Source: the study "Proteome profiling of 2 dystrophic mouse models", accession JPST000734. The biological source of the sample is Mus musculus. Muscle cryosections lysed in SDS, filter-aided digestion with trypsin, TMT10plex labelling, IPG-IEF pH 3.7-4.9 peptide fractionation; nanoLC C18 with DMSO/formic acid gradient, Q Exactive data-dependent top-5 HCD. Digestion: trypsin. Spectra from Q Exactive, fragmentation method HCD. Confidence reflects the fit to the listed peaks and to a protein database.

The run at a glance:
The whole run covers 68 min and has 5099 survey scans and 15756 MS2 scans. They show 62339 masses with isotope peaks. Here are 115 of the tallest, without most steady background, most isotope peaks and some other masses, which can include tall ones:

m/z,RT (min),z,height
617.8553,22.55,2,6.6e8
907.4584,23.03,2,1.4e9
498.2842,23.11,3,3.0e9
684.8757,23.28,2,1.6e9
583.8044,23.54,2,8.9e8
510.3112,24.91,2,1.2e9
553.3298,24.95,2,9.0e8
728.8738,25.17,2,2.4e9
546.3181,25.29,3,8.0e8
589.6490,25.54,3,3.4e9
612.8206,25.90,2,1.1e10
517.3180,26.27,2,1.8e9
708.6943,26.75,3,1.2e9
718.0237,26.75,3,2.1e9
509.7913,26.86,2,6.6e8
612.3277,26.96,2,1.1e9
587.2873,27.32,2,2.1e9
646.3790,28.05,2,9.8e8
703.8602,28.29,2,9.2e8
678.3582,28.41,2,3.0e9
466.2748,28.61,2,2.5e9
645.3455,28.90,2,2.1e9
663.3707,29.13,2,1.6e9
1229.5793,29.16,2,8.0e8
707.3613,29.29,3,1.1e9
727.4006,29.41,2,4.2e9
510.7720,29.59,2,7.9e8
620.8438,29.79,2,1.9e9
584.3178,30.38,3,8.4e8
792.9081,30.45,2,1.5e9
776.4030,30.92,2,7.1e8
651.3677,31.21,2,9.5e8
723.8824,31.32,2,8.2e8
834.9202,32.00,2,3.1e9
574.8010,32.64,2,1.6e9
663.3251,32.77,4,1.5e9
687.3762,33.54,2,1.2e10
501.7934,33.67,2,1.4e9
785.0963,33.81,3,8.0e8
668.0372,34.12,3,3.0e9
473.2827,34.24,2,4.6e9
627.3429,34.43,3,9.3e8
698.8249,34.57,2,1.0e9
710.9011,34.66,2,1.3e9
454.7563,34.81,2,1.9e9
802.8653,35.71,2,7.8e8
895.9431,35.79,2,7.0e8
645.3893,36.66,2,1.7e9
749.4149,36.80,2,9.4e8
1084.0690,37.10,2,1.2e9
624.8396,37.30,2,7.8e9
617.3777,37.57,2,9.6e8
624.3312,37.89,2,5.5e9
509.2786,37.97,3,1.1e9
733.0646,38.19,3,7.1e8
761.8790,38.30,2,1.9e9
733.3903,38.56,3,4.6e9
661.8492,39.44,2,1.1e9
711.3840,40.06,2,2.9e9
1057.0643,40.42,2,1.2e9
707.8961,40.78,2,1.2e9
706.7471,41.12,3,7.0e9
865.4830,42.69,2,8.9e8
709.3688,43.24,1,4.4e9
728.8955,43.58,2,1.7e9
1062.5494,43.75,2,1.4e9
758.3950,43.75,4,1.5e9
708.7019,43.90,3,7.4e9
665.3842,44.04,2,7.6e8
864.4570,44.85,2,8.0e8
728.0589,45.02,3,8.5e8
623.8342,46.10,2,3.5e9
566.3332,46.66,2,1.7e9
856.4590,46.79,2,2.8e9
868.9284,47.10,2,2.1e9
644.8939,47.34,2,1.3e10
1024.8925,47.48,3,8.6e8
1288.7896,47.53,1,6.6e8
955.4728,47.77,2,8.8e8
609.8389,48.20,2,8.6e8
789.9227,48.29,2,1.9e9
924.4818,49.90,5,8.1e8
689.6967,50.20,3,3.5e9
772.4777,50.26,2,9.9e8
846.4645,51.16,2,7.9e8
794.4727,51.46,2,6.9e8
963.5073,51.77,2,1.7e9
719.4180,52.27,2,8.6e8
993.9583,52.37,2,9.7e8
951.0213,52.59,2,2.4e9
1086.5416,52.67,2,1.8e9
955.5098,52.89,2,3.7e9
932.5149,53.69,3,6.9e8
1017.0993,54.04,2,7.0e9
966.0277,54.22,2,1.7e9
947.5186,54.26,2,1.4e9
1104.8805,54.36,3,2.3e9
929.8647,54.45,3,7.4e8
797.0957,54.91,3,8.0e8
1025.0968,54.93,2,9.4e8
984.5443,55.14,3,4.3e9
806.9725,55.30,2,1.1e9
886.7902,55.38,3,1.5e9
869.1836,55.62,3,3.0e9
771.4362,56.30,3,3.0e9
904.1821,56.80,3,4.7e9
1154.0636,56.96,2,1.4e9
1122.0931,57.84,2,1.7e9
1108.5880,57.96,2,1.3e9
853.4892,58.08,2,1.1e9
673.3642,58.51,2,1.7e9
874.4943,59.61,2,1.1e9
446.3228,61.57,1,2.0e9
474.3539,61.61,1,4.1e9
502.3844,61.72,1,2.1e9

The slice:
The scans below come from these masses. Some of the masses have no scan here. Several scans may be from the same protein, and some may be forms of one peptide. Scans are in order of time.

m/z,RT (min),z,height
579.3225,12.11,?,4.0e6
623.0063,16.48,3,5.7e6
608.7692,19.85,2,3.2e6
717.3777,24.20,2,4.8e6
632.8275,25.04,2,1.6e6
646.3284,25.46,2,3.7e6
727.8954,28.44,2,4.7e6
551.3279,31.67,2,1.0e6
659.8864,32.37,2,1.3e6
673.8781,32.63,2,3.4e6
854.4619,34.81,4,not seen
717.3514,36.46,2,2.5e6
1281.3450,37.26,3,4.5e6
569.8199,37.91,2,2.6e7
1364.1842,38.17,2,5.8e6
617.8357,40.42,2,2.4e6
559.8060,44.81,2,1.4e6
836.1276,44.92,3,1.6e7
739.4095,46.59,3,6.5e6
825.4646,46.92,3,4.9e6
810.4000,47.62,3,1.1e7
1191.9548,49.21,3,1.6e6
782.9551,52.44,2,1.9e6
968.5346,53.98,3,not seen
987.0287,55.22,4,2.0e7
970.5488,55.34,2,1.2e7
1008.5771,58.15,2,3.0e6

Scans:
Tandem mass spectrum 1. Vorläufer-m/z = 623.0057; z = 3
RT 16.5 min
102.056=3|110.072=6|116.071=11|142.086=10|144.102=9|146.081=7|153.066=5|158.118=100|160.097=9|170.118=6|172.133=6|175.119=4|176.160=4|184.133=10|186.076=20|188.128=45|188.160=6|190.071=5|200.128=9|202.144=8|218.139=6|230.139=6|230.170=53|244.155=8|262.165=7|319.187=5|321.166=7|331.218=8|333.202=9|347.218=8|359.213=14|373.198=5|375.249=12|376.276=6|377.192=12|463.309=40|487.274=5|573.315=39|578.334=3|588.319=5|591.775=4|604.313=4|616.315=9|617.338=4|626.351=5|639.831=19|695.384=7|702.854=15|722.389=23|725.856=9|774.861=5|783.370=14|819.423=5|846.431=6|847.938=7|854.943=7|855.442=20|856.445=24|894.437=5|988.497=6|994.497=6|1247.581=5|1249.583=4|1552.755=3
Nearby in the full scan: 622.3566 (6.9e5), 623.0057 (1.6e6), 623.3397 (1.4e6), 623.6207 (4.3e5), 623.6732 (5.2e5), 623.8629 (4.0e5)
Leading candidate: (+229.16)-EQEK(+229.16)GDGSDSK(+229.16)
Match probability: 99%
Alternatives: none
Source protein: La-related protein 1 (Larp1, Q6ZQ58)
Annotation: 376.276 -> y(1); 463.309 -> y(2); 578.334 -> y(3); 722.389 -> y(5); 894.437 -> y(7); 626.351 -> y(8)++; 359.213 -> b(1); 487.274 -> b(2); 616.315 -> b(3); 573.315 -> b(6)++; 702.854 -> b(9)++; 331.218 -> a(1); 588.319 -> a(3); 102.056 -> imm(E); 230.170 -> tag ion

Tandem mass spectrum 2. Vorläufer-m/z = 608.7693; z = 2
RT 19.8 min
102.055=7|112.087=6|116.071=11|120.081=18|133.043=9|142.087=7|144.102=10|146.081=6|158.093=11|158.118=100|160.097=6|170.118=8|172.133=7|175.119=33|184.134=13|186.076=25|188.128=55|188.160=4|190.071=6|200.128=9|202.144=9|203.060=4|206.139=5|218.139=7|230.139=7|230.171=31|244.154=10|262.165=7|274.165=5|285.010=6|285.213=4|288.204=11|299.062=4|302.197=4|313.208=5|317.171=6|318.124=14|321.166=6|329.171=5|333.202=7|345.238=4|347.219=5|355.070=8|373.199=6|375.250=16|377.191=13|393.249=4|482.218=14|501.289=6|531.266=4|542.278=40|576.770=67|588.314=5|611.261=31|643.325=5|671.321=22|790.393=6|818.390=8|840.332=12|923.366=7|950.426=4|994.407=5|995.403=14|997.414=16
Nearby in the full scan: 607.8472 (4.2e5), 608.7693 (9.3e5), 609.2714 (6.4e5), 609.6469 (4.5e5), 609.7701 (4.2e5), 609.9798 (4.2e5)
Leading candidate: (+229.16)-M(+15.99)GGDEFC(+57.02)R
Match probability: 99%
Alternatives: none
Source protein: Atlastin-2 (Atl2, Q6PA06)
Annotation: 175.119 -> y(1); 482.218 -> y(3); 611.261 -> y(4); 840.332 -> y(7); 158.093 -> y(1)-NH3; 318.124 -> y(2)-NH3; 542.278 -> b(4)-CH4SO; 671.321 -> b(5)-CH4SO; 818.390 -> b(6)-CH4SO; 576.770 -> precursor-CH4SO++; 102.055 -> imm(E); 112.087 -> imm(R-NH3); 120.081 -> imm(F); 133.043 -> imm(C(cam)); 230.171 -> tag ion

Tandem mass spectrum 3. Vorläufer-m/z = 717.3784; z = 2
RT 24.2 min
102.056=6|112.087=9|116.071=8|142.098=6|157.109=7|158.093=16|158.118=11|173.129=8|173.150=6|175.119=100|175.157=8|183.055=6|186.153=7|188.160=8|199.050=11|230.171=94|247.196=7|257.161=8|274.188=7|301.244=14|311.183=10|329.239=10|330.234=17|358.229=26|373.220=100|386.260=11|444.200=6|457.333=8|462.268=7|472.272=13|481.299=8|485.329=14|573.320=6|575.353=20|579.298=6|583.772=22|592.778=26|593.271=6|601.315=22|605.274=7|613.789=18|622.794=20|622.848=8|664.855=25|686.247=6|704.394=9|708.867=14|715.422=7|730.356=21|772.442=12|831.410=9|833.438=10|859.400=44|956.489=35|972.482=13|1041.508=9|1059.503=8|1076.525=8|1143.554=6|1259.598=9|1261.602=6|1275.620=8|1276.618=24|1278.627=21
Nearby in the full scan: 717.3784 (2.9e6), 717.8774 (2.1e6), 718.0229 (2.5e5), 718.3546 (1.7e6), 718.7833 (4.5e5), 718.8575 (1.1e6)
Leading candidate: (+229.16)-QNEEELSTVR
Match probability: 99%
Alternatives: none
Source protein: Thyroid hormone receptor interactor 11 (Trip11, E9Q512)
Annotation: 175.119 -> y(1); 274.188 -> y(2); 462.268 -> y(4); 575.353 -> y(5); 704.394 -> y(6); 833.438 -> y(7); 1076.525 -> y(9); 358.229 -> b(1); 472.272 -> b(2); 601.315 -> b(3); 730.356 -> b(4); 859.400 -> b(5); 972.482 -> b(6); 157.109 -> y(1)-H2O; 158.093 -> y(1)-NH3; 257.161 -> y(2)-NH3; 1041.508 -> b(7)-H2O; 330.234 -> a(1); 573.320 -> a(3); 831.410 -> a(5); 708.867 -> precursor-NH3++; 102.056 -> imm(E); 112.087 -> imm(R-NH3); 230.171 -> tag ion

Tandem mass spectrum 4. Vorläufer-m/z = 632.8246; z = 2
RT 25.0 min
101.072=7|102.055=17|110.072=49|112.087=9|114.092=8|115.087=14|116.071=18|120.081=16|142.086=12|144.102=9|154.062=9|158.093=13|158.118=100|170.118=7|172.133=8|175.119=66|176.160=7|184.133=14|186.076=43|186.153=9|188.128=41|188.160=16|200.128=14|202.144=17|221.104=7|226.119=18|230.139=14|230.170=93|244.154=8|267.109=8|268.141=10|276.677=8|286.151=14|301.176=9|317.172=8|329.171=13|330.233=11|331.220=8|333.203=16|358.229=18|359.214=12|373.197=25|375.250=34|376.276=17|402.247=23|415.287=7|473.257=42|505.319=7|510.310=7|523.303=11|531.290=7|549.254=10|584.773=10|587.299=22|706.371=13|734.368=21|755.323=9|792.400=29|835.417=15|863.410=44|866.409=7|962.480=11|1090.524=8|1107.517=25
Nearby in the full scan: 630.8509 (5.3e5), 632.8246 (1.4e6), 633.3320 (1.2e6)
Leading candidate: (+229.16)-QDNFEVQR
Match probability: 90%
Alternatives: none
Source protein: Polypeptide N-acetylgalactosaminyltransferase 17 (Galnt17, Q7TT15)
Annotation: 175.119 -> y(1); 402.247 -> y(3); 531.290 -> y(4); 792.400 -> y(6); 358.229 -> b(1); 473.257 -> b(2); 587.299 -> b(3); 734.368 -> b(4); 863.410 -> b(5); 962.480 -> b(6); 158.093 -> y(1)-NH3; 286.151 -> y(2)-NH3; 330.233 -> a(1); 706.371 -> a(4); 835.417 -> a(5); 101.072 -> imm(Q); 102.055 -> imm(E); 112.087 -> imm(R-NH3); 120.081 -> imm(F); 230.170 -> tag ion

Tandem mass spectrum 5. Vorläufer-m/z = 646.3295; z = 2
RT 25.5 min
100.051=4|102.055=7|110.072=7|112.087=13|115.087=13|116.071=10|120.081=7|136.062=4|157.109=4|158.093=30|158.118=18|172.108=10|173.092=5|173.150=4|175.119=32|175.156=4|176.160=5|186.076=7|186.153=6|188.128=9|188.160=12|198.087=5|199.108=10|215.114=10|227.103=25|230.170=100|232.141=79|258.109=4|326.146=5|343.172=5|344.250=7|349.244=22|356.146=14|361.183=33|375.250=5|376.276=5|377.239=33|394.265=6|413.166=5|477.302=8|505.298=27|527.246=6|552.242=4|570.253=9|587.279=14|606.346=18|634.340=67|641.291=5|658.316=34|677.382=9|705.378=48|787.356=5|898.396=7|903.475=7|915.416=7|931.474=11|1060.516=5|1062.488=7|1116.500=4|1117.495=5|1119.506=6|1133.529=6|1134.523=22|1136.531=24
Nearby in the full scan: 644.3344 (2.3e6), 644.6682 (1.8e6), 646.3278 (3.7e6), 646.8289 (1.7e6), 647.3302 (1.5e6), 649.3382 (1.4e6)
Leading candidate: (+229.16)-FQEAPEEGR
Match probability: 99%
Alternatives: none
Source protein: Flavin-containing monooxygenase 5 (Fmo5, P97872)
Annotation: 175.119 -> y(1); 232.141 -> y(2); 361.183 -> y(3); 587.279 -> y(5); 658.316 -> y(6); 787.356 -> y(7); 915.416 -> y(8); 377.239 -> b(1); 505.298 -> b(2); 634.340 -> b(3); 705.378 -> b(4); 931.474 -> b(6); 1060.516 -> b(7); 157.109 -> y(1)-H2O; 158.093 -> y(1)-NH3; 215.114 -> y(2)-NH3; 343.172 -> y(3)-H2O; 570.253 -> y(5)-NH3; 641.291 -> y(6)-NH3; 898.396 -> y(8)-NH3; 349.244 -> a(1); 477.302 -> a(2); 606.346 -> a(3); 677.382 -> a(4); 903.475 -> a(6); 199.108 -> int PE-CO; 227.103 -> int PE; 258.109 -> int QE; 356.146 -> int PEE; 413.166 -> int PEEG; 102.055 -> imm(E); 112.087 -> imm(R-NH3); 120.081 -> imm(F); 230.170 -> tag ion

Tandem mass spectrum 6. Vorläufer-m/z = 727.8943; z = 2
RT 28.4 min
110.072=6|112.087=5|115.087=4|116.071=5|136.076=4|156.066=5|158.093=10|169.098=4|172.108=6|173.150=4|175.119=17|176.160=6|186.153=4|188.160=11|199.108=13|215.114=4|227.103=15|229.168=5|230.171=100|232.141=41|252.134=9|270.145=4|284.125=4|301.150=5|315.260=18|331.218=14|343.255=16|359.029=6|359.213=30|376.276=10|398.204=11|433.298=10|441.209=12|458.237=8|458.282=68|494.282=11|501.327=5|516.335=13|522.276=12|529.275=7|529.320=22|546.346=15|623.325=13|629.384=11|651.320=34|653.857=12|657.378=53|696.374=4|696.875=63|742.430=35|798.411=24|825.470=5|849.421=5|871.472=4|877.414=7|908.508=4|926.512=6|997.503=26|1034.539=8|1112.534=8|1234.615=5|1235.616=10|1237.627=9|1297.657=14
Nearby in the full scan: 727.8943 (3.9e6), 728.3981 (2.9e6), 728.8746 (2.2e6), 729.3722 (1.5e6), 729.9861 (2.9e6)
Leading candidate: (+229.16)-LDAQPATAPEGR
Match probability: 99%
Alternatives: none
Source protein: Tumor necrosis factor alpha-induced protein 2 (Tnfaip2, Q61333)
Annotation: 175.119 -> y(1); 232.141 -> y(2); 458.237 -> y(4); 529.275 -> y(5); 798.411 -> y(8); 997.503 -> y(10); 1112.534 -> y(11); 343.255 -> b(1); 458.282 -> b(2); 529.320 -> b(3); 657.378 -> b(4); 825.470 -> b(6); 926.512 -> b(7); 158.093 -> y(1)-NH3; 215.114 -> y(2)-NH3; 441.209 -> y(4)-NH3; 908.508 -> b(7)-H2O; 315.260 -> a(1); 501.327 -> a(3); 629.384 -> a(4); 252.134 -> int PAT-H2O; 270.145 -> int PAT; 284.125 -> int PEG; 398.204 -> int QPAT; 112.087 -> imm(R-NH3); 230.171 -> tag ion

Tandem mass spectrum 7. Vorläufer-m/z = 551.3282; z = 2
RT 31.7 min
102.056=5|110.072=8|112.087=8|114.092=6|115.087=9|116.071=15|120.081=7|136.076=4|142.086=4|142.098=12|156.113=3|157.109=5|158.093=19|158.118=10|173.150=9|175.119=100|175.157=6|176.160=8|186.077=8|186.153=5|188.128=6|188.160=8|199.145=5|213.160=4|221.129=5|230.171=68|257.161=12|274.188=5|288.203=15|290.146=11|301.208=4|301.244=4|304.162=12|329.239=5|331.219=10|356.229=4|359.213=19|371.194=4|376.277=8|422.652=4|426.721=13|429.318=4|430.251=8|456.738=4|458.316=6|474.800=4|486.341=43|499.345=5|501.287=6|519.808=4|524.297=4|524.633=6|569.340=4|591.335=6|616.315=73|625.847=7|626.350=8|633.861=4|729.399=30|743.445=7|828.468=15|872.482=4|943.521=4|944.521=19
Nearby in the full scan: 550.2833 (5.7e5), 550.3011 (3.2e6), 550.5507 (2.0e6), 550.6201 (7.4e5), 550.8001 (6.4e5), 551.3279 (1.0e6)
Leading candidate: (+229.16)-EAADIVVR
Match probability: 99%
Alternatives: none
Source protein: ATP-dependent DNA helicase Q5 (Recql5, Q8VID5)
Annotation: 175.119 -> y(1); 274.188 -> y(2); 486.341 -> y(4); 743.445 -> y(7); 359.213 -> b(1); 430.251 -> b(2); 501.287 -> b(3); 616.315 -> b(4); 729.399 -> b(5); 828.468 -> b(6); 157.109 -> y(1)-H2O; 158.093 -> y(1)-NH3; 257.161 -> y(2)-NH3; 356.229 -> y(3)-NH3; 331.219 -> a(1); 199.145 -> int VV; 213.160 -> int IV; 371.194 -> int AADI; 102.056 -> imm(E); 112.087 -> imm(R-NH3); 230.171 -> tag ion

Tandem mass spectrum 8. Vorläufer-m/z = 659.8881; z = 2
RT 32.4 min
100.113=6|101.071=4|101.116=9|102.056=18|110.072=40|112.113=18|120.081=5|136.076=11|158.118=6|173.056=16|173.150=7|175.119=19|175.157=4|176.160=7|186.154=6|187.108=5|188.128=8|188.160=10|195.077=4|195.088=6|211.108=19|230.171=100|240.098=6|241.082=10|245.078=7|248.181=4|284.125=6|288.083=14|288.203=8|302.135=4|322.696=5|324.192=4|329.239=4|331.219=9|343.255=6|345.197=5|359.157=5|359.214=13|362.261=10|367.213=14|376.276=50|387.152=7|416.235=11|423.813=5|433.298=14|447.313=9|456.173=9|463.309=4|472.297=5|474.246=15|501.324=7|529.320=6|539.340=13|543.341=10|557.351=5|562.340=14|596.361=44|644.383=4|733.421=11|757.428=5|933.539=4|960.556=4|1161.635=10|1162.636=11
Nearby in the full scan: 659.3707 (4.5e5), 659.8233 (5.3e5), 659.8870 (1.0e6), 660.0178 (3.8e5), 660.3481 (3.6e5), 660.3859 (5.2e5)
Leading candidate: (+229.16)-EGIEVGEK(+229.16)
Match probability: 95%
Alternatives: none
Source protein: Periaxin (Prx, O55103)
Annotation: 376.276 -> y(1); 562.340 -> y(3); 960.556 -> y(7); 359.214 -> b(1); 416.235 -> b(2); 529.320 -> b(3); 757.428 -> b(5); 644.383 -> y(4)-NH3; 322.696 -> y(4)-NH3++; 331.219 -> a(1); 501.324 -> a(3); 102.056 -> imm(E); 230.171 -> tag ion

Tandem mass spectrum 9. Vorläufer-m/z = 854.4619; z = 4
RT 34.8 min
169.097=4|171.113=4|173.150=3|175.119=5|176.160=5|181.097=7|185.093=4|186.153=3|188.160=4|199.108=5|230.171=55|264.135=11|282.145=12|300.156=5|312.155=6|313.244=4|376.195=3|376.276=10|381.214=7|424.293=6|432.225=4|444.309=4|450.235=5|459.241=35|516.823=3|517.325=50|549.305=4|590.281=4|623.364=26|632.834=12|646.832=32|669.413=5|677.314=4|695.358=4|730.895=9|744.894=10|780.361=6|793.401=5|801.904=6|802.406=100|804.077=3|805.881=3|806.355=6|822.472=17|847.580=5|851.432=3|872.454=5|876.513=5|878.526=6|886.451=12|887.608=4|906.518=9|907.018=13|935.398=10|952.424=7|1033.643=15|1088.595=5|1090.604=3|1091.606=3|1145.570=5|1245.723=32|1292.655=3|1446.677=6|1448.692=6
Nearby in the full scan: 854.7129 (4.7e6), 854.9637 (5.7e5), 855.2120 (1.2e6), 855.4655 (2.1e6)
Leading candidate: (+229.16)-GGDMSEEK(+229.16)PVDPAPTTVPDGENK(+229.16)K(+229.16)
Match probability: 99%
Alternatives: none
Source protein: Thioredoxin-related transmembrane protein 2 (Tmx2, Q9D710)
Annotation: 376.276 -> y(1); 847.580 -> y(3); 424.293 -> y(3)++; 1033.643 -> y(5); 517.325 -> y(5)++; 1245.723 -> y(7); 623.364 -> y(7)++; 822.472 -> y(11)++; 906.518 -> y(13)++; 459.241 -> b(3); 590.281 -> b(4); 677.314 -> b(5); 806.355 -> b(6); 935.398 -> b(7); 1292.655 -> b(8); 646.832 -> b(8)++; 695.358 -> b(9)++; 744.894 -> b(10)++; 802.406 -> b(11)++; 886.451 -> b(13)++; 793.401 -> b(11)-H2O++; 169.097 -> int PA; 171.113 -> int PT-CO; 181.097 -> int PT-H2O; 199.108 -> int PT; 282.145 -> int PTT-H2O; 300.156 -> int PTT; 312.155 -> int PVD; 669.413 -> int K(+229.16)PVD; 230.171 -> tag ion; 907.018 -> y(13)++ iso1

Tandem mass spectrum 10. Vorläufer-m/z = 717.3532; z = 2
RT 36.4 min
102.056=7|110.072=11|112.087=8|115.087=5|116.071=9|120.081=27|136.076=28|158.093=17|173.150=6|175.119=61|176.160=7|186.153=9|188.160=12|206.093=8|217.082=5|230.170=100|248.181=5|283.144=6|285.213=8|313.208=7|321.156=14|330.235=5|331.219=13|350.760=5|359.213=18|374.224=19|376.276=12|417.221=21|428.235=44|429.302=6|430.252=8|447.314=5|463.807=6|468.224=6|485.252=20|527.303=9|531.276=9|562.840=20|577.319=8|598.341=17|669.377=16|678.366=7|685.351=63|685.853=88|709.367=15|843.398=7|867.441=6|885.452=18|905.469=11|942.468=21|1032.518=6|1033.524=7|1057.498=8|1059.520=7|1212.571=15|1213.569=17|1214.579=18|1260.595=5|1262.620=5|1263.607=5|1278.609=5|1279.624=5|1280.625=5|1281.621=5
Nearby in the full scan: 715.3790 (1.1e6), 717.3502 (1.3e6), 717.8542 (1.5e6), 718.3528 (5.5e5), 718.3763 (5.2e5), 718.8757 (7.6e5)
Leading candidate: (+229.16)-M(+15.99)DVAASEFYR
Match probability: 99%
Alternatives: none
Source protein: Beta-enolase (Eno3, P21550) (or a close relative)
Annotation: 175.119 -> y(1); 485.252 -> y(3); 843.398 -> y(7); 942.468 -> y(8); 1057.498 -> y(9); 158.093 -> y(1)-NH3; 321.156 -> y(2)-NH3; 468.224 -> y(3)-NH3; 428.235 -> b(2)-CH4SO; 527.303 -> b(3)-CH4SO; 598.341 -> b(4)-CH4SO; 669.377 -> b(5)-CH4SO; 885.452 -> b(7)-CH4SO; 1032.518 -> b(8)-CH4SO; 685.351 -> precursor-CH4SO++; 102.056 -> imm(E); 112.087 -> imm(R-NH3); 120.081 -> imm(F); 136.076 -> imm(Y); 230.170 -> tag ion; 685.853 -> precursor-CH4SO++ iso1; 1033.524 -> b(8)-CH4SO iso1

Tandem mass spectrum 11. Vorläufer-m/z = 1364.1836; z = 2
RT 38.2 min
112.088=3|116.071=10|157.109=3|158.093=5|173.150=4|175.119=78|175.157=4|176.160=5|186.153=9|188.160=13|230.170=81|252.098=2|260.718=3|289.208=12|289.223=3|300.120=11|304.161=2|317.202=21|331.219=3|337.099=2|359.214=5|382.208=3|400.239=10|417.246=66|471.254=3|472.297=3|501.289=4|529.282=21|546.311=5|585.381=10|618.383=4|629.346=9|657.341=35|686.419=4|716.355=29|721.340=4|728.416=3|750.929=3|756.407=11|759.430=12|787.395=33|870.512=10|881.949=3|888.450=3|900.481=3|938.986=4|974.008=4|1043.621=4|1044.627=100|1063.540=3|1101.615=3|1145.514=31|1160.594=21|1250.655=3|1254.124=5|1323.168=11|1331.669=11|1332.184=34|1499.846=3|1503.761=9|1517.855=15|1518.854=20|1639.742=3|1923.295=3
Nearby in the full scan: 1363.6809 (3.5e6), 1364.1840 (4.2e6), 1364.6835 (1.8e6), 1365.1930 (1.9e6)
Leading candidate: (+229.16)-SM(+15.99)EQVC(+57.02)GGDK(+229.16)PYIAPSDLER with an M+1 precursor
Match probability: 99%
Alternatives: none
Source protein: Atlastin-2 (Atl2, Q6PA06)
Annotation: 175.119 -> y(1); 304.161 -> y(2); 417.246 -> y(3); 716.355 -> y(6); 787.395 -> y(7); 900.481 -> y(8); 1063.540 -> y(9); 1160.594 -> y(10); 1517.855 -> y(11); 759.430 -> y(11)++; 317.202 -> b(1); 721.340 -> b(4); 157.109 -> y(1)-H2O; 158.093 -> y(1)-NH3; 1499.846 -> y(11)-H2O; 400.239 -> b(2)-CH4SO; 529.282 -> b(3)-CH4SO; 657.341 -> b(4)-CH4SO; 756.407 -> b(5)-CH4SO; 1145.514 -> b(9)-CH4SO; 289.208 -> a(1); 300.120 -> int PSD; 618.383 -> int K(+229.16)PY; 112.088 -> imm(R-NH3); 230.170 -> tag ion; 1518.854 -> y(11) iso1

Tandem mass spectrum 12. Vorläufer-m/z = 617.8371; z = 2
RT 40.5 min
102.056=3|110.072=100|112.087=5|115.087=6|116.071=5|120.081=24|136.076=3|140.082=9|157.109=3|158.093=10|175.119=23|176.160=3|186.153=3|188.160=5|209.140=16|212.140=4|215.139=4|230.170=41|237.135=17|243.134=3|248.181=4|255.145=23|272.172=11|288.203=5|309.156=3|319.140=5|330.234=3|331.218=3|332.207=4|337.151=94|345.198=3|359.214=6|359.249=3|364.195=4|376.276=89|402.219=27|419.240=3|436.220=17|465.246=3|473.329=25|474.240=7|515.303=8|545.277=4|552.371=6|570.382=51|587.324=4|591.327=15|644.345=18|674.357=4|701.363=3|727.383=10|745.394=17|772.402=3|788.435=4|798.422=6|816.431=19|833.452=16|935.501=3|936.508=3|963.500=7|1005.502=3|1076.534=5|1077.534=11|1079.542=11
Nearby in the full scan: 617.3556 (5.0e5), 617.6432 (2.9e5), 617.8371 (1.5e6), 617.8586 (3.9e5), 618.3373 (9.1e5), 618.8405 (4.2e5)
Leading candidate: (+229.16)-GDLETAFPR
Match probability: 99%
Alternatives: none
Source protein: 43 kDa receptor-associated protein of the synapse (Rapsn, P12672)
Annotation: 175.119 -> y(1); 272.172 -> y(2); 419.240 -> y(3); 591.327 -> y(5); 833.452 -> y(7); 402.219 -> b(2); 515.303 -> b(3); 644.345 -> b(4); 745.394 -> b(5); 816.431 -> b(6); 963.500 -> b(7); 157.109 -> y(1)-H2O; 158.093 -> y(1)-NH3; 255.145 -> y(2)-NH3; 727.383 -> b(5)-H2O; 798.422 -> b(6)-H2O; 788.435 -> a(6); 935.501 -> a(7); 102.056 -> imm(E); 112.087 -> imm(R-NH3); 120.081 -> imm(F); 230.170 -> tag ion; 936.508 -> a(7) iso1

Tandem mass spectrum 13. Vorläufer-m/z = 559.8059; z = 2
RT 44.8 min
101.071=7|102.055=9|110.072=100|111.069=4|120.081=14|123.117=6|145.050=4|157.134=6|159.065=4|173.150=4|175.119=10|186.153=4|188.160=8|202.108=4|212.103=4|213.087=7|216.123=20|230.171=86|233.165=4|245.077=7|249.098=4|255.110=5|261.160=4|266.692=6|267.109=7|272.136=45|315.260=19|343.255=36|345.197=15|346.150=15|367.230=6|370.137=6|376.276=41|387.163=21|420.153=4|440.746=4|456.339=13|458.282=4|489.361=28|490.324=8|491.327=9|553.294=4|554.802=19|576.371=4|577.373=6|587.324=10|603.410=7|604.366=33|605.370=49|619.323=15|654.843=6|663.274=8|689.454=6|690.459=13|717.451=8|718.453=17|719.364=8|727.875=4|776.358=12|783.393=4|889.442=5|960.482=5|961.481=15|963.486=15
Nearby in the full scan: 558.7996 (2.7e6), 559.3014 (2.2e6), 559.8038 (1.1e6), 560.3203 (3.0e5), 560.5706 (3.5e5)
Leading candidate: (+229.16)-IIFEDD(-18.01)R
Match probability: 90%
Alternatives: none
Source protein: Adenosine 5'-monophosphoramidase HINT1 (Hint1, P70349)
Annotation: 175.119 -> y(1); 272.136 -> y(2); 387.163 -> y(3); 663.274 -> y(5); 776.358 -> y(6); 343.255 -> b(1); 456.339 -> b(2); 603.410 -> b(3); 255.110 -> y(2)-NH3; 370.137 -> y(3)-NH3; 315.260 -> a(1); 102.055 -> imm(E); 120.081 -> imm(F); 230.171 -> tag ion

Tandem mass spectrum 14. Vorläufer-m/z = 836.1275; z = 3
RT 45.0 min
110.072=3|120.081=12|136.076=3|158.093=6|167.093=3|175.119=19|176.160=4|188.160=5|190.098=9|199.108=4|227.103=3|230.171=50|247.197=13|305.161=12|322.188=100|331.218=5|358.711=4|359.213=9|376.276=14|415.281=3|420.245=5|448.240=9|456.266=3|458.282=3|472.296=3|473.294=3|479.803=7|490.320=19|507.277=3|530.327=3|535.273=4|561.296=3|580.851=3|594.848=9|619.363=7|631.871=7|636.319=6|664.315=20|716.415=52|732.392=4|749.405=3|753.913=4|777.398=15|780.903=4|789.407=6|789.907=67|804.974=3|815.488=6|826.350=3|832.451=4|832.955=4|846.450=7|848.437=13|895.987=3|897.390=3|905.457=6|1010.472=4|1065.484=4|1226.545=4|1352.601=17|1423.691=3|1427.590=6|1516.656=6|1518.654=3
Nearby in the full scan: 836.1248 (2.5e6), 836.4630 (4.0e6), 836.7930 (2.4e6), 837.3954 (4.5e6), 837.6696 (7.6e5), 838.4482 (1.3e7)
Leading candidate: (+229.16)-ELK(+229.16)ETEGW(+31.99)DIVPENK(+229.16)
Match probability: 85%
Alternatives: something else 15%
Source protein: Aspartyl aminopeptidase (Dnpep, Q9Z2W0)
Annotation: 376.276 -> y(1); 490.320 -> y(2); 619.363 -> y(3); 716.415 -> y(4); 358.711 -> y(4)++; 815.488 -> y(5); 359.213 -> b(1); 472.296 -> b(2); 415.281 -> b(3)++; 479.803 -> b(4)++; 530.327 -> b(5)++; 594.848 -> b(6)++; 732.392 -> b(8)++; 789.907 -> b(9)++; 846.450 -> b(10)++; 895.987 -> b(11)++; 473.294 -> y(2)-NH3; 780.903 -> b(9)-H2O++; 331.218 -> a(1); 230.171 -> tag ion

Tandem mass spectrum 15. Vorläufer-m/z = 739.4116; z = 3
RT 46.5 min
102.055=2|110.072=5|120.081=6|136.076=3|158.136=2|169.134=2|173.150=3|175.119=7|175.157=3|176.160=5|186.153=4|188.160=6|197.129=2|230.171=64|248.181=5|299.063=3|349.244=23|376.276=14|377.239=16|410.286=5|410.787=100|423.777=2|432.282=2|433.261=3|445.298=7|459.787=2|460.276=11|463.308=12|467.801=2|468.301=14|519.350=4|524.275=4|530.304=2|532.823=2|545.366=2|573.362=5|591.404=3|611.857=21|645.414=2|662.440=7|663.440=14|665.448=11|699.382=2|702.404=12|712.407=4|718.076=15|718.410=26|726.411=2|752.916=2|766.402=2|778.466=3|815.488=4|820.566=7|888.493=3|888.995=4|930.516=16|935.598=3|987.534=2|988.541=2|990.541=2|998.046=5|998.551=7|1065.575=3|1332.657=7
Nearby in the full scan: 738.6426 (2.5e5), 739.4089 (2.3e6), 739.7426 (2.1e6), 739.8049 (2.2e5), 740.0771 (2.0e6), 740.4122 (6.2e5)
Leading candidate: (+229.16)-FM(+15.99)IELDGTEN(+0.98)K(+229.16)SK(+229.16)
Match probability: 99%
Alternatives: none
Source protein: Beta-enolase (Eno3, P21550)
Annotation: 376.276 -> y(1); 463.308 -> y(2); 820.566 -> y(3); 410.787 -> y(3)++; 935.598 -> y(4); 468.301 -> y(4)++; 532.823 -> y(5)++; 611.857 -> y(7)++; 377.239 -> b(1); 524.275 -> b(2); 766.402 -> b(4); 445.298 -> y(2)-H2O; 459.787 -> y(4)-NH3++; 460.276 -> b(2)-CH4SO; 573.362 -> b(3)-CH4SO; 702.404 -> b(4)-CH4SO; 815.488 -> b(5)-CH4SO; 930.516 -> b(6)-CH4SO; 987.534 -> b(7)-CH4SO; 1332.657 -> b(10)-CH4SO; 349.244 -> a(1); 718.076 -> precursor-CH4SO+++; 102.055 -> imm(E); 120.081 -> imm(F); 230.171 -> tag ion; 718.410 -> precursor-CH4SO+++ iso1; 988.541 -> b(7)-CH4SO iso1

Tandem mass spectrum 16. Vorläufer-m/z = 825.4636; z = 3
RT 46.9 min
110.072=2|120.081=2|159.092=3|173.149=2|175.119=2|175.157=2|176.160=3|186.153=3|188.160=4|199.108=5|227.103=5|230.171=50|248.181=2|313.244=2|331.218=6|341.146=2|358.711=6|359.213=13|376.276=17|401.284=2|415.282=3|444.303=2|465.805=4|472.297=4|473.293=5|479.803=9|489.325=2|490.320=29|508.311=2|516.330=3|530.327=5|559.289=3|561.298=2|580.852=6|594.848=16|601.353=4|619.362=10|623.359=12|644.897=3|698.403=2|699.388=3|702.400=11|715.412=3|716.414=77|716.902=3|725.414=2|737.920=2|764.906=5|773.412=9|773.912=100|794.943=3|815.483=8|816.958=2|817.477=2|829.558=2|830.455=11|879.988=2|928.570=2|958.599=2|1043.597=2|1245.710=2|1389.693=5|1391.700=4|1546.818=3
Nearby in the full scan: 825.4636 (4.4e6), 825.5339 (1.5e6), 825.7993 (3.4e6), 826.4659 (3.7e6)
Compared with scan 14, this peptide measures about 31.99 Da lighter. The peaks in common include that scan's b(5)++, b(6)++, y(1), y(2), y(3), y(4), y(4)++ and y(5). Shifted by that mass, divided by the ion's charge: that scan's b(9)++ to 773.912, b(10)++ to 830.455, b(11)++ to 879.988.
Leading candidate: (+229.16)-ELK(+229.16)ETEGWDIVPENK(+229.16)
Match probability: 99%
Alternatives: none
Source protein: Aspartyl aminopeptidase (Dnpep, Q9Z2W0)
Annotation: 376.276 -> y(1); 490.320 -> y(2); 619.362 -> y(3); 716.414 -> y(4); 358.711 -> y(4)++; 815.483 -> y(5); 928.570 -> y(6); 1043.597 -> y(7); 359.213 -> b(1); 472.297 -> b(2); 829.558 -> b(3); 415.282 -> b(3)++; 958.599 -> b(4); 479.803 -> b(4)++; 530.327 -> b(5)++; 594.848 -> b(6)++; 1245.710 -> b(7); 623.359 -> b(7)++; 1546.818 -> b(9); 773.912 -> b(9)++; 830.455 -> b(10)++; 879.988 -> b(11)++; 473.293 -> y(2)-NH3; 601.353 -> y(3)-H2O; 698.403 -> y(4)-H2O; 699.388 -> y(4)-NH3; 764.906 -> b(9)-H2O++; 331.218 -> a(1); 444.303 -> a(2); 199.108 -> int PE-CO; 227.103 -> int PE; 341.146 -> int PEN; 159.092 -> imm(W); 230.171 -> tag ion

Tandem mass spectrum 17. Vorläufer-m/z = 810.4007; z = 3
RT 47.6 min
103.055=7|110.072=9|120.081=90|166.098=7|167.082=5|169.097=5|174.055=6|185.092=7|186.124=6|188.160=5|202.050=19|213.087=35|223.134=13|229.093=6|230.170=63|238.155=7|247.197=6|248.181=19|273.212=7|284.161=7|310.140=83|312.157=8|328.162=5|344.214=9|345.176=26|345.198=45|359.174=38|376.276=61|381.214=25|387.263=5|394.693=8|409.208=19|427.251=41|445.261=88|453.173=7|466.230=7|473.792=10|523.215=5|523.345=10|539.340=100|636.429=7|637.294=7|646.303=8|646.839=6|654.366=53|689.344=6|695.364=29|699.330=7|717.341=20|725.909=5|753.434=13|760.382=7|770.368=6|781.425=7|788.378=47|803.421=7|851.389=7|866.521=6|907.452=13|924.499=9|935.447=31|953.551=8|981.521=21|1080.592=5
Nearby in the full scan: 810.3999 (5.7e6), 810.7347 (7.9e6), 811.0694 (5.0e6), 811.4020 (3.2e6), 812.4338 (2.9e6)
Leading candidate: unknown

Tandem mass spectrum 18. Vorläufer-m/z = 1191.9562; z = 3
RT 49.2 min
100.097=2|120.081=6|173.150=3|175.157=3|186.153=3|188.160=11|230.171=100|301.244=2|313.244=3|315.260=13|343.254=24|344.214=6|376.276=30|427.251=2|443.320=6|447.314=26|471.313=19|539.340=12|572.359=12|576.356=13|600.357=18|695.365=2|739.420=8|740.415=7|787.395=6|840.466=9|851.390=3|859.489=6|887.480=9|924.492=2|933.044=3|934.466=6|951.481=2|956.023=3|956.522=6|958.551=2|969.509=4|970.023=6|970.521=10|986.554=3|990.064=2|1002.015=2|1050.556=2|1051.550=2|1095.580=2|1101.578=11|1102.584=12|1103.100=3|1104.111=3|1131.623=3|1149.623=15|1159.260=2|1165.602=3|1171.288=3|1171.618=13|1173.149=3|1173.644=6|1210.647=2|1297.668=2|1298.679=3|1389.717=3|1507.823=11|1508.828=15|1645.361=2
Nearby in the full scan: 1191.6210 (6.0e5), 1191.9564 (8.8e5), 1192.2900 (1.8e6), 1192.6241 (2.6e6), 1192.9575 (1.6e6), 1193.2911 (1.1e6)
Leading candidate: (+229.16)-LQEM(+15.99)GFVDM(+15.99)GPENK(+229.16)PLSLQETYEAK(+229.16)
Match probability: 99%
Alternatives: none
Source protein: Septin-10 (Septin10, Q8C650)
Annotation: 376.276 -> y(1); 447.314 -> y(2); 576.356 -> y(3); 739.420 -> y(4); 840.466 -> y(5); 969.509 -> y(6); 1210.647 -> y(8); 1507.823 -> y(11); 933.044 -> y(12)++; 990.064 -> y(13)++; 1131.623 -> y(16)++; 343.254 -> b(1); 471.313 -> b(2); 600.357 -> b(3); 951.481 -> b(6); 1050.556 -> b(7); 740.415 -> b(5)-CH4SO; 887.480 -> b(6)-CH4SO; 986.554 -> b(7)-CH4SO; 1101.578 -> b(8)-CH4SO; 315.260 -> a(1); 443.320 -> a(2); 572.359 -> a(3); 120.081 -> imm(F); 230.171 -> tag ion; 1051.550 -> b(7) iso1; 1102.584 -> b(8)-CH4SO iso1; 1508.828 -> y(11) iso1

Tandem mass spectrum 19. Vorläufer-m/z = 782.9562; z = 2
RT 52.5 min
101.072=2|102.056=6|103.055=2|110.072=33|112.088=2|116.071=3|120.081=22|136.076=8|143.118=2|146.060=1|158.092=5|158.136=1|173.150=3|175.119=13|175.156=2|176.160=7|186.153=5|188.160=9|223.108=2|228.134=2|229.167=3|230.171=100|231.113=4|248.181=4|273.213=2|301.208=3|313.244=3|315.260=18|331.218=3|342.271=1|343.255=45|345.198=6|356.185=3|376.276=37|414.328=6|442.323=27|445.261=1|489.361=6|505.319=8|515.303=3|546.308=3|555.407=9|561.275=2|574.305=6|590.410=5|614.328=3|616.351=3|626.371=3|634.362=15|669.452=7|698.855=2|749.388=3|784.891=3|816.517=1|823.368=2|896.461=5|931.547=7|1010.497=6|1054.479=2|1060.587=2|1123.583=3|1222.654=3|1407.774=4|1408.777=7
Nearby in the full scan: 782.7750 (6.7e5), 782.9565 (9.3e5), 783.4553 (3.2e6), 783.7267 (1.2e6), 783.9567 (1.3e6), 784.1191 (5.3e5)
Leading candidate: (+229.16)-LVLNFDEEK(+229.16)
Match probability: 99%
Alternatives: none
Source protein: Nucleolar protein 12 (Nol12, Q8BG17)
Annotation: 376.276 -> y(1); 505.319 -> y(2); 634.362 -> y(3); 749.388 -> y(4); 896.461 -> y(5); 1010.497 -> y(6); 1123.583 -> y(7); 1222.654 -> y(8); 343.255 -> b(1); 442.323 -> b(2); 555.407 -> b(3); 669.452 -> b(4); 816.517 -> b(5); 931.547 -> b(6); 1060.587 -> b(7); 616.351 -> y(3)-H2O; 315.260 -> a(1); 414.328 -> a(2); 228.134 -> int LN; 102.056 -> imm(E); 120.081 -> imm(F); 230.171 -> tag ion

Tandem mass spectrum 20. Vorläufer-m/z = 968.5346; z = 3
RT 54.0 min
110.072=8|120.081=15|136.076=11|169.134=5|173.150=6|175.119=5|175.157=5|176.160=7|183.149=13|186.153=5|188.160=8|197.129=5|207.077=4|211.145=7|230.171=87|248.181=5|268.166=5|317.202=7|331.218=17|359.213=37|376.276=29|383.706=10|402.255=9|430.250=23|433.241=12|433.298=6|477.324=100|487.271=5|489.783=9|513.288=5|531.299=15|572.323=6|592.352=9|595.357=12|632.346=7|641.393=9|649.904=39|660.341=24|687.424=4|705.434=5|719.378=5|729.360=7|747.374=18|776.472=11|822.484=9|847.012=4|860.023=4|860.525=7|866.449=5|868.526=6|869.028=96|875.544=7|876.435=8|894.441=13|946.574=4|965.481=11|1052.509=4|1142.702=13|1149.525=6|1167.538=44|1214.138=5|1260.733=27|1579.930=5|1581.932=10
Leading candidate: (+229.16)-EATESFASDPILDRPVAVALDTK(+229.16)
Match probability: 75%
Alternatives: something else 25%
Annotation: 376.276 -> y(1); 477.324 -> y(2); 592.352 -> y(3); 705.434 -> y(4); 776.472 -> y(5); 875.544 -> y(6); 946.574 -> y(7); 1142.702 -> y(9); 649.904 -> y(10)++; 869.028 -> y(14)++; 359.213 -> b(1); 430.250 -> b(2); 531.299 -> b(3); 660.341 -> b(4); 747.374 -> b(5); 894.441 -> b(6); 965.481 -> b(7); 1052.509 -> b(8); 1167.538 -> b(9); 1214.138 -> b(21)++; 687.424 -> y(4)-H2O; 641.393 -> y(10)-NH3++; 860.023 -> y(14)-H2O++; 513.288 -> b(3)-H2O; 729.360 -> b(5)-H2O; 876.435 -> b(6)-H2O; 1149.525 -> b(9)-H2O; 331.218 -> a(1); 402.255 -> a(2); 632.346 -> a(4); 719.378 -> a(5); 866.449 -> a(6); 169.134 -> int PV-CO; 183.149 -> int PI-CO; 197.129 -> int PV; 211.145 -> int PI; 268.166 -> int PVA; 595.357 -> int PILDR; 120.081 -> imm(F); 230.171 -> tag ion; 860.525 -> y(14)-H2O++ iso1

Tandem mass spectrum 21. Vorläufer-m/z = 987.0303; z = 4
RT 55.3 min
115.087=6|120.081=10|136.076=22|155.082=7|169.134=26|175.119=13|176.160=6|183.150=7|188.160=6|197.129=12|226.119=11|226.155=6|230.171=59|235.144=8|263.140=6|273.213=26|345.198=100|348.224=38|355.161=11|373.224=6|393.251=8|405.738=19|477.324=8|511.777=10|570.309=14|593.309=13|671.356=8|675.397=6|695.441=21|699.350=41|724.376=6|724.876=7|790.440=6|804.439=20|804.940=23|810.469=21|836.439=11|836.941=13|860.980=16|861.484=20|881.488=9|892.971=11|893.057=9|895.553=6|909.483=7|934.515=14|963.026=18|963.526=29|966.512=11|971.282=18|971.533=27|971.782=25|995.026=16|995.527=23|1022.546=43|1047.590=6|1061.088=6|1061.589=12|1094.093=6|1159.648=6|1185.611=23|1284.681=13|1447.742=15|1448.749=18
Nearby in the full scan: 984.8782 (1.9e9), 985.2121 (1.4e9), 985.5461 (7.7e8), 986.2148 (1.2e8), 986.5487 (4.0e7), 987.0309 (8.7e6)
Leading candidate: (+229.16)-DPQEPIM(+15.99)K(+229.16)EEIFGPVLTVYVYPDDK(+229.16)YR
Match probability: 99%
Alternatives: none
Source protein: Delta-1-pyrroline-5-carboxylate dehydrogenase, mitochondrial (Aldh4a1, Q8CHT0)
Annotation: 175.119 -> y(1); 695.441 -> y(3); 348.224 -> y(3)++; 810.469 -> y(4); 405.738 -> y(4)++; 1022.546 -> y(6); 511.777 -> y(6)++; 1185.611 -> y(7); 593.309 -> y(7)++; 1284.681 -> y(8); 1447.742 -> y(9); 724.376 -> y(9)++; 345.198 -> b(1); 570.309 -> b(3); 699.350 -> b(4); 909.483 -> b(6); 836.439 -> b(10)++; 966.512 -> b(12)++; 995.026 -> b(13)++; 671.356 -> a(4); 881.488 -> a(6); 155.082 -> int GP; 169.134 -> int PV-CO; 197.129 -> int PV; 226.119 -> int PQ; 235.144 -> int VY-CO; 263.140 -> int VY; 355.161 -> int PQE; 120.081 -> imm(F); 136.076 -> imm(Y); 230.171 -> tag ion; 724.876 -> y(9)++ iso1; 836.941 -> b(10)++ iso1; 995.527 -> b(13)++ iso1; 1448.749 -> y(9) iso1

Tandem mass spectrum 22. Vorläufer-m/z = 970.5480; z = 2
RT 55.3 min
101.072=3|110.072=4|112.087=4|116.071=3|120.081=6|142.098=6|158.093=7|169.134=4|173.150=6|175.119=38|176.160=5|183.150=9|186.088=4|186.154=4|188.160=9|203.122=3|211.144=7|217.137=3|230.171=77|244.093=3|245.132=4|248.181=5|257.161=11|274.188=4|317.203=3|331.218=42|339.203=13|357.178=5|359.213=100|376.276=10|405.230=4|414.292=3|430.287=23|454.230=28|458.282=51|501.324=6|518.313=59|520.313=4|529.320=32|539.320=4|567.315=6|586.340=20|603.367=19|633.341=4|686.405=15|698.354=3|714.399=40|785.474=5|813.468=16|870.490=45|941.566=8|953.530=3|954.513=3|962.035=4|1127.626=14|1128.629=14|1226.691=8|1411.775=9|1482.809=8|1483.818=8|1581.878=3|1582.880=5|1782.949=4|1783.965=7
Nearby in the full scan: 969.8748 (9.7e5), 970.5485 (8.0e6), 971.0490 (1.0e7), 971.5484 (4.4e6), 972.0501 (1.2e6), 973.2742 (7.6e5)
Leading candidate: (+229.16)-EVAGQVGVPLQDLMVR
Match probability: 99%
Alternatives: none
Source protein: Aspartyl aminopeptidase (Dnpep, Q9Z2W0)
Annotation: 175.119 -> y(1); 274.188 -> y(2); 405.230 -> y(3); 518.313 -> y(4); 633.341 -> y(5); 1127.626 -> y(10); 1226.691 -> y(11); 1411.775 -> y(13); 1482.809 -> y(14); 1581.878 -> y(15); 359.213 -> b(1); 458.282 -> b(2); 529.320 -> b(3); 586.340 -> b(4); 714.399 -> b(5); 813.468 -> b(6); 870.490 -> b(7); 158.093 -> y(1)-NH3; 257.161 -> y(2)-NH3; 953.530 -> y(8)-H2O; 954.513 -> y(8)-NH3; 331.218 -> a(1); 430.287 -> a(2); 501.324 -> a(3); 686.405 -> a(5); 785.474 -> a(6); 962.035 -> precursor-NH3++; 183.150 -> int PL-CO; 186.088 -> int GQ; 211.144 -> int PL; 217.137 -> int LM-CO; 244.093 -> int QD; 245.132 -> int LM; 339.203 -> int PLQ; 357.178 -> int LQD; 454.230 -> int PLQD; 567.315 -> int PLQDL; 698.354 -> int PLQDLM; 101.072 -> imm(Q); 112.087 -> imm(R-NH3); 230.171 -> tag ion; 1128.629 -> y(10) iso1; 1483.818 -> y(14) iso1; 1582.880 -> y(15) iso1

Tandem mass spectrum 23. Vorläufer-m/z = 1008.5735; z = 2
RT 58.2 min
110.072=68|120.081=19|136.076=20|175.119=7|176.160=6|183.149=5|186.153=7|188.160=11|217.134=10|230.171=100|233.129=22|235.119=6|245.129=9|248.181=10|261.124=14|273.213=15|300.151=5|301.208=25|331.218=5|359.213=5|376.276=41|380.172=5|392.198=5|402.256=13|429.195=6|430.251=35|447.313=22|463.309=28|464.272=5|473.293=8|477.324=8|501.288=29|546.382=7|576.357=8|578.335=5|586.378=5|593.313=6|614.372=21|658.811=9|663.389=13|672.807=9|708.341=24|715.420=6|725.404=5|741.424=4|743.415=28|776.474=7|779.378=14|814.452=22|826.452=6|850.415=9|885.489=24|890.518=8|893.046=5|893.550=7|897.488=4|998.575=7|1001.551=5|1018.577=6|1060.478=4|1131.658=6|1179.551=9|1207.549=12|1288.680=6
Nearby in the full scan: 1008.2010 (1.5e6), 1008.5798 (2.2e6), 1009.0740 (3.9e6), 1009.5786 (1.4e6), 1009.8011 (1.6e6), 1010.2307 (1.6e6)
Leading candidate: (+229.16)-AEALEAAIQNLSEAK(+229.16)
Match probability: 99%
Alternatives: none
Source protein: Anaphase-promoting complex subunit 5 (Anapc5, Q8BTZ4)
Annotation: 376.276 -> y(1); 447.313 -> y(2); 576.357 -> y(3); 663.389 -> y(4); 776.474 -> y(5); 890.518 -> y(6); 1018.577 -> y(7); 1131.658 -> y(8); 301.208 -> b(1); 430.251 -> b(2); 501.288 -> b(3); 614.372 -> b(4); 743.415 -> b(5); 814.452 -> b(6); 885.489 -> b(7); 998.575 -> b(8); 1001.551 -> y(7)-NH3; 725.404 -> b(5)-H2O; 273.213 -> a(1); 402.256 -> a(2); 473.293 -> a(3); 586.378 -> a(4); 715.420 -> a(5); 230.171 -> tag ion

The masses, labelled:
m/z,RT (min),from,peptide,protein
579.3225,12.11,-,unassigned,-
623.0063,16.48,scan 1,(+229.16)-EQEK(+229.16)GDGSDSK(+229.16),Larp1
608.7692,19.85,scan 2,(+229.16)-M(+15.99)GGDEFC(+57.02)R,Atl2
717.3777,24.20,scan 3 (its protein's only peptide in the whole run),(+229.16)-QNEEELSTVR,Trip11 (rests on one peptide)
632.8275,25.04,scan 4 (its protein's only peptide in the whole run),(+229.16)-QDNFEVQR,Galnt17 (rests on one peptide)
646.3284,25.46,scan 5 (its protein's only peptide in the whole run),(+229.16)-FQEAPEEGR,Fmo5 (rests on one peptide)
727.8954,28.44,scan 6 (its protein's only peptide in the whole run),(+229.16)-LDAQPATAPEGR,Tnfaip2 (rests on one peptide)
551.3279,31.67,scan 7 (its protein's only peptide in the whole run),(+229.16)-EAADIVVR,Recql5 (rests on one peptide)
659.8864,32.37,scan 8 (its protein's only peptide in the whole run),(+229.16)-EGIEVGEK(+229.16),Prx (rests on one peptide)
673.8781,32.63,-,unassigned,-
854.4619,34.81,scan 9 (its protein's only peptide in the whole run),(+229.16)-GGDMSEEK(+229.16)PVDPAPTTVPDGENK(+229.16)K(+229.16),Tmx2 (rests on one peptide)
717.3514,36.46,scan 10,(+229.16)-M(+15.99)DVAASEFYR,Eno3 (or a close relative)
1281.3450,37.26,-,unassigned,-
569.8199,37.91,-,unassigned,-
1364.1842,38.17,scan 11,(+229.16)-SM(+15.99)EQVC(+57.02)GGDK(+229.16)PYIAPSDLER with an M+1 precursor,Atl2
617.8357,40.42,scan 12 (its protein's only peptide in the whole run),(+229.16)-GDLETAFPR,Rapsn (rests on one peptide)
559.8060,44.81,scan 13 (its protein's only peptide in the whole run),(+229.16)-IIFEDD(-18.01)R,Hint1 (rests on one peptide)
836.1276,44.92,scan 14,(+229.16)-ELK(+229.16)ETEGW(+31.99)DIVPENK(+229.16),Dnpep
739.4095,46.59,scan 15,(+229.16)-FM(+15.99)IELDGTEN(+0.98)K(+229.16)SK(+229.16),Eno3
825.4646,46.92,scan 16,(+229.16)-ELK(+229.16)ETEGWDIVPENK(+229.16),Dnpep
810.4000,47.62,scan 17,unassigned,-
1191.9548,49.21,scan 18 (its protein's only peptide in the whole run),(+229.16)-LQEM(+15.99)GFVDM(+15.99)GPENK(+229.16)PLSLQETYEAK(+229.16),Septin10 (rests on one peptide)
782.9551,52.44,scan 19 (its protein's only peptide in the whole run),(+229.16)-LVLNFDEEK(+229.16),Nol12 (rests on one peptide)
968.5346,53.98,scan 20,(+229.16)-EATESFASDPILDRPVAVALDTK(+229.16) (uncertain),-
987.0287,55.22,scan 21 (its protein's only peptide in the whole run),(+229.16)-DPQEPIM(+15.99)K(+229.16)EEIFGPVLTVYVYPDDK(+229.16)YR,Aldh4a1 (rests on one peptide)
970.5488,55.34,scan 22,(+229.16)-EVAGQVGVPLQDLMVR,Dnpep
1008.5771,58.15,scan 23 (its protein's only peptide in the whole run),(+229.16)-AEALEAAIQNLSEAK(+229.16),Anapc5 (rests on one peptide)

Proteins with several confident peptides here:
- Scans 2 and 11: 2 peptides of Atlastin-2 (Atl2, Q6PA06). These scans cover residues 397-416 and 435-442 of its 583 residues.
- Scans 10 and 15: 2 peptides of Beta-enolase (Eno3, P21550). These scans cover residues 93-105 and 244-253 of its 434 residues. 1 of the peptides could also come from a close relative.
- Scans 14, 16 and 22: 2 peptides of Aspartyl aminopeptidase (Dnpep, Q9Z2W0). These scans cover residues 47-61 and 391-406 of its 473 residues.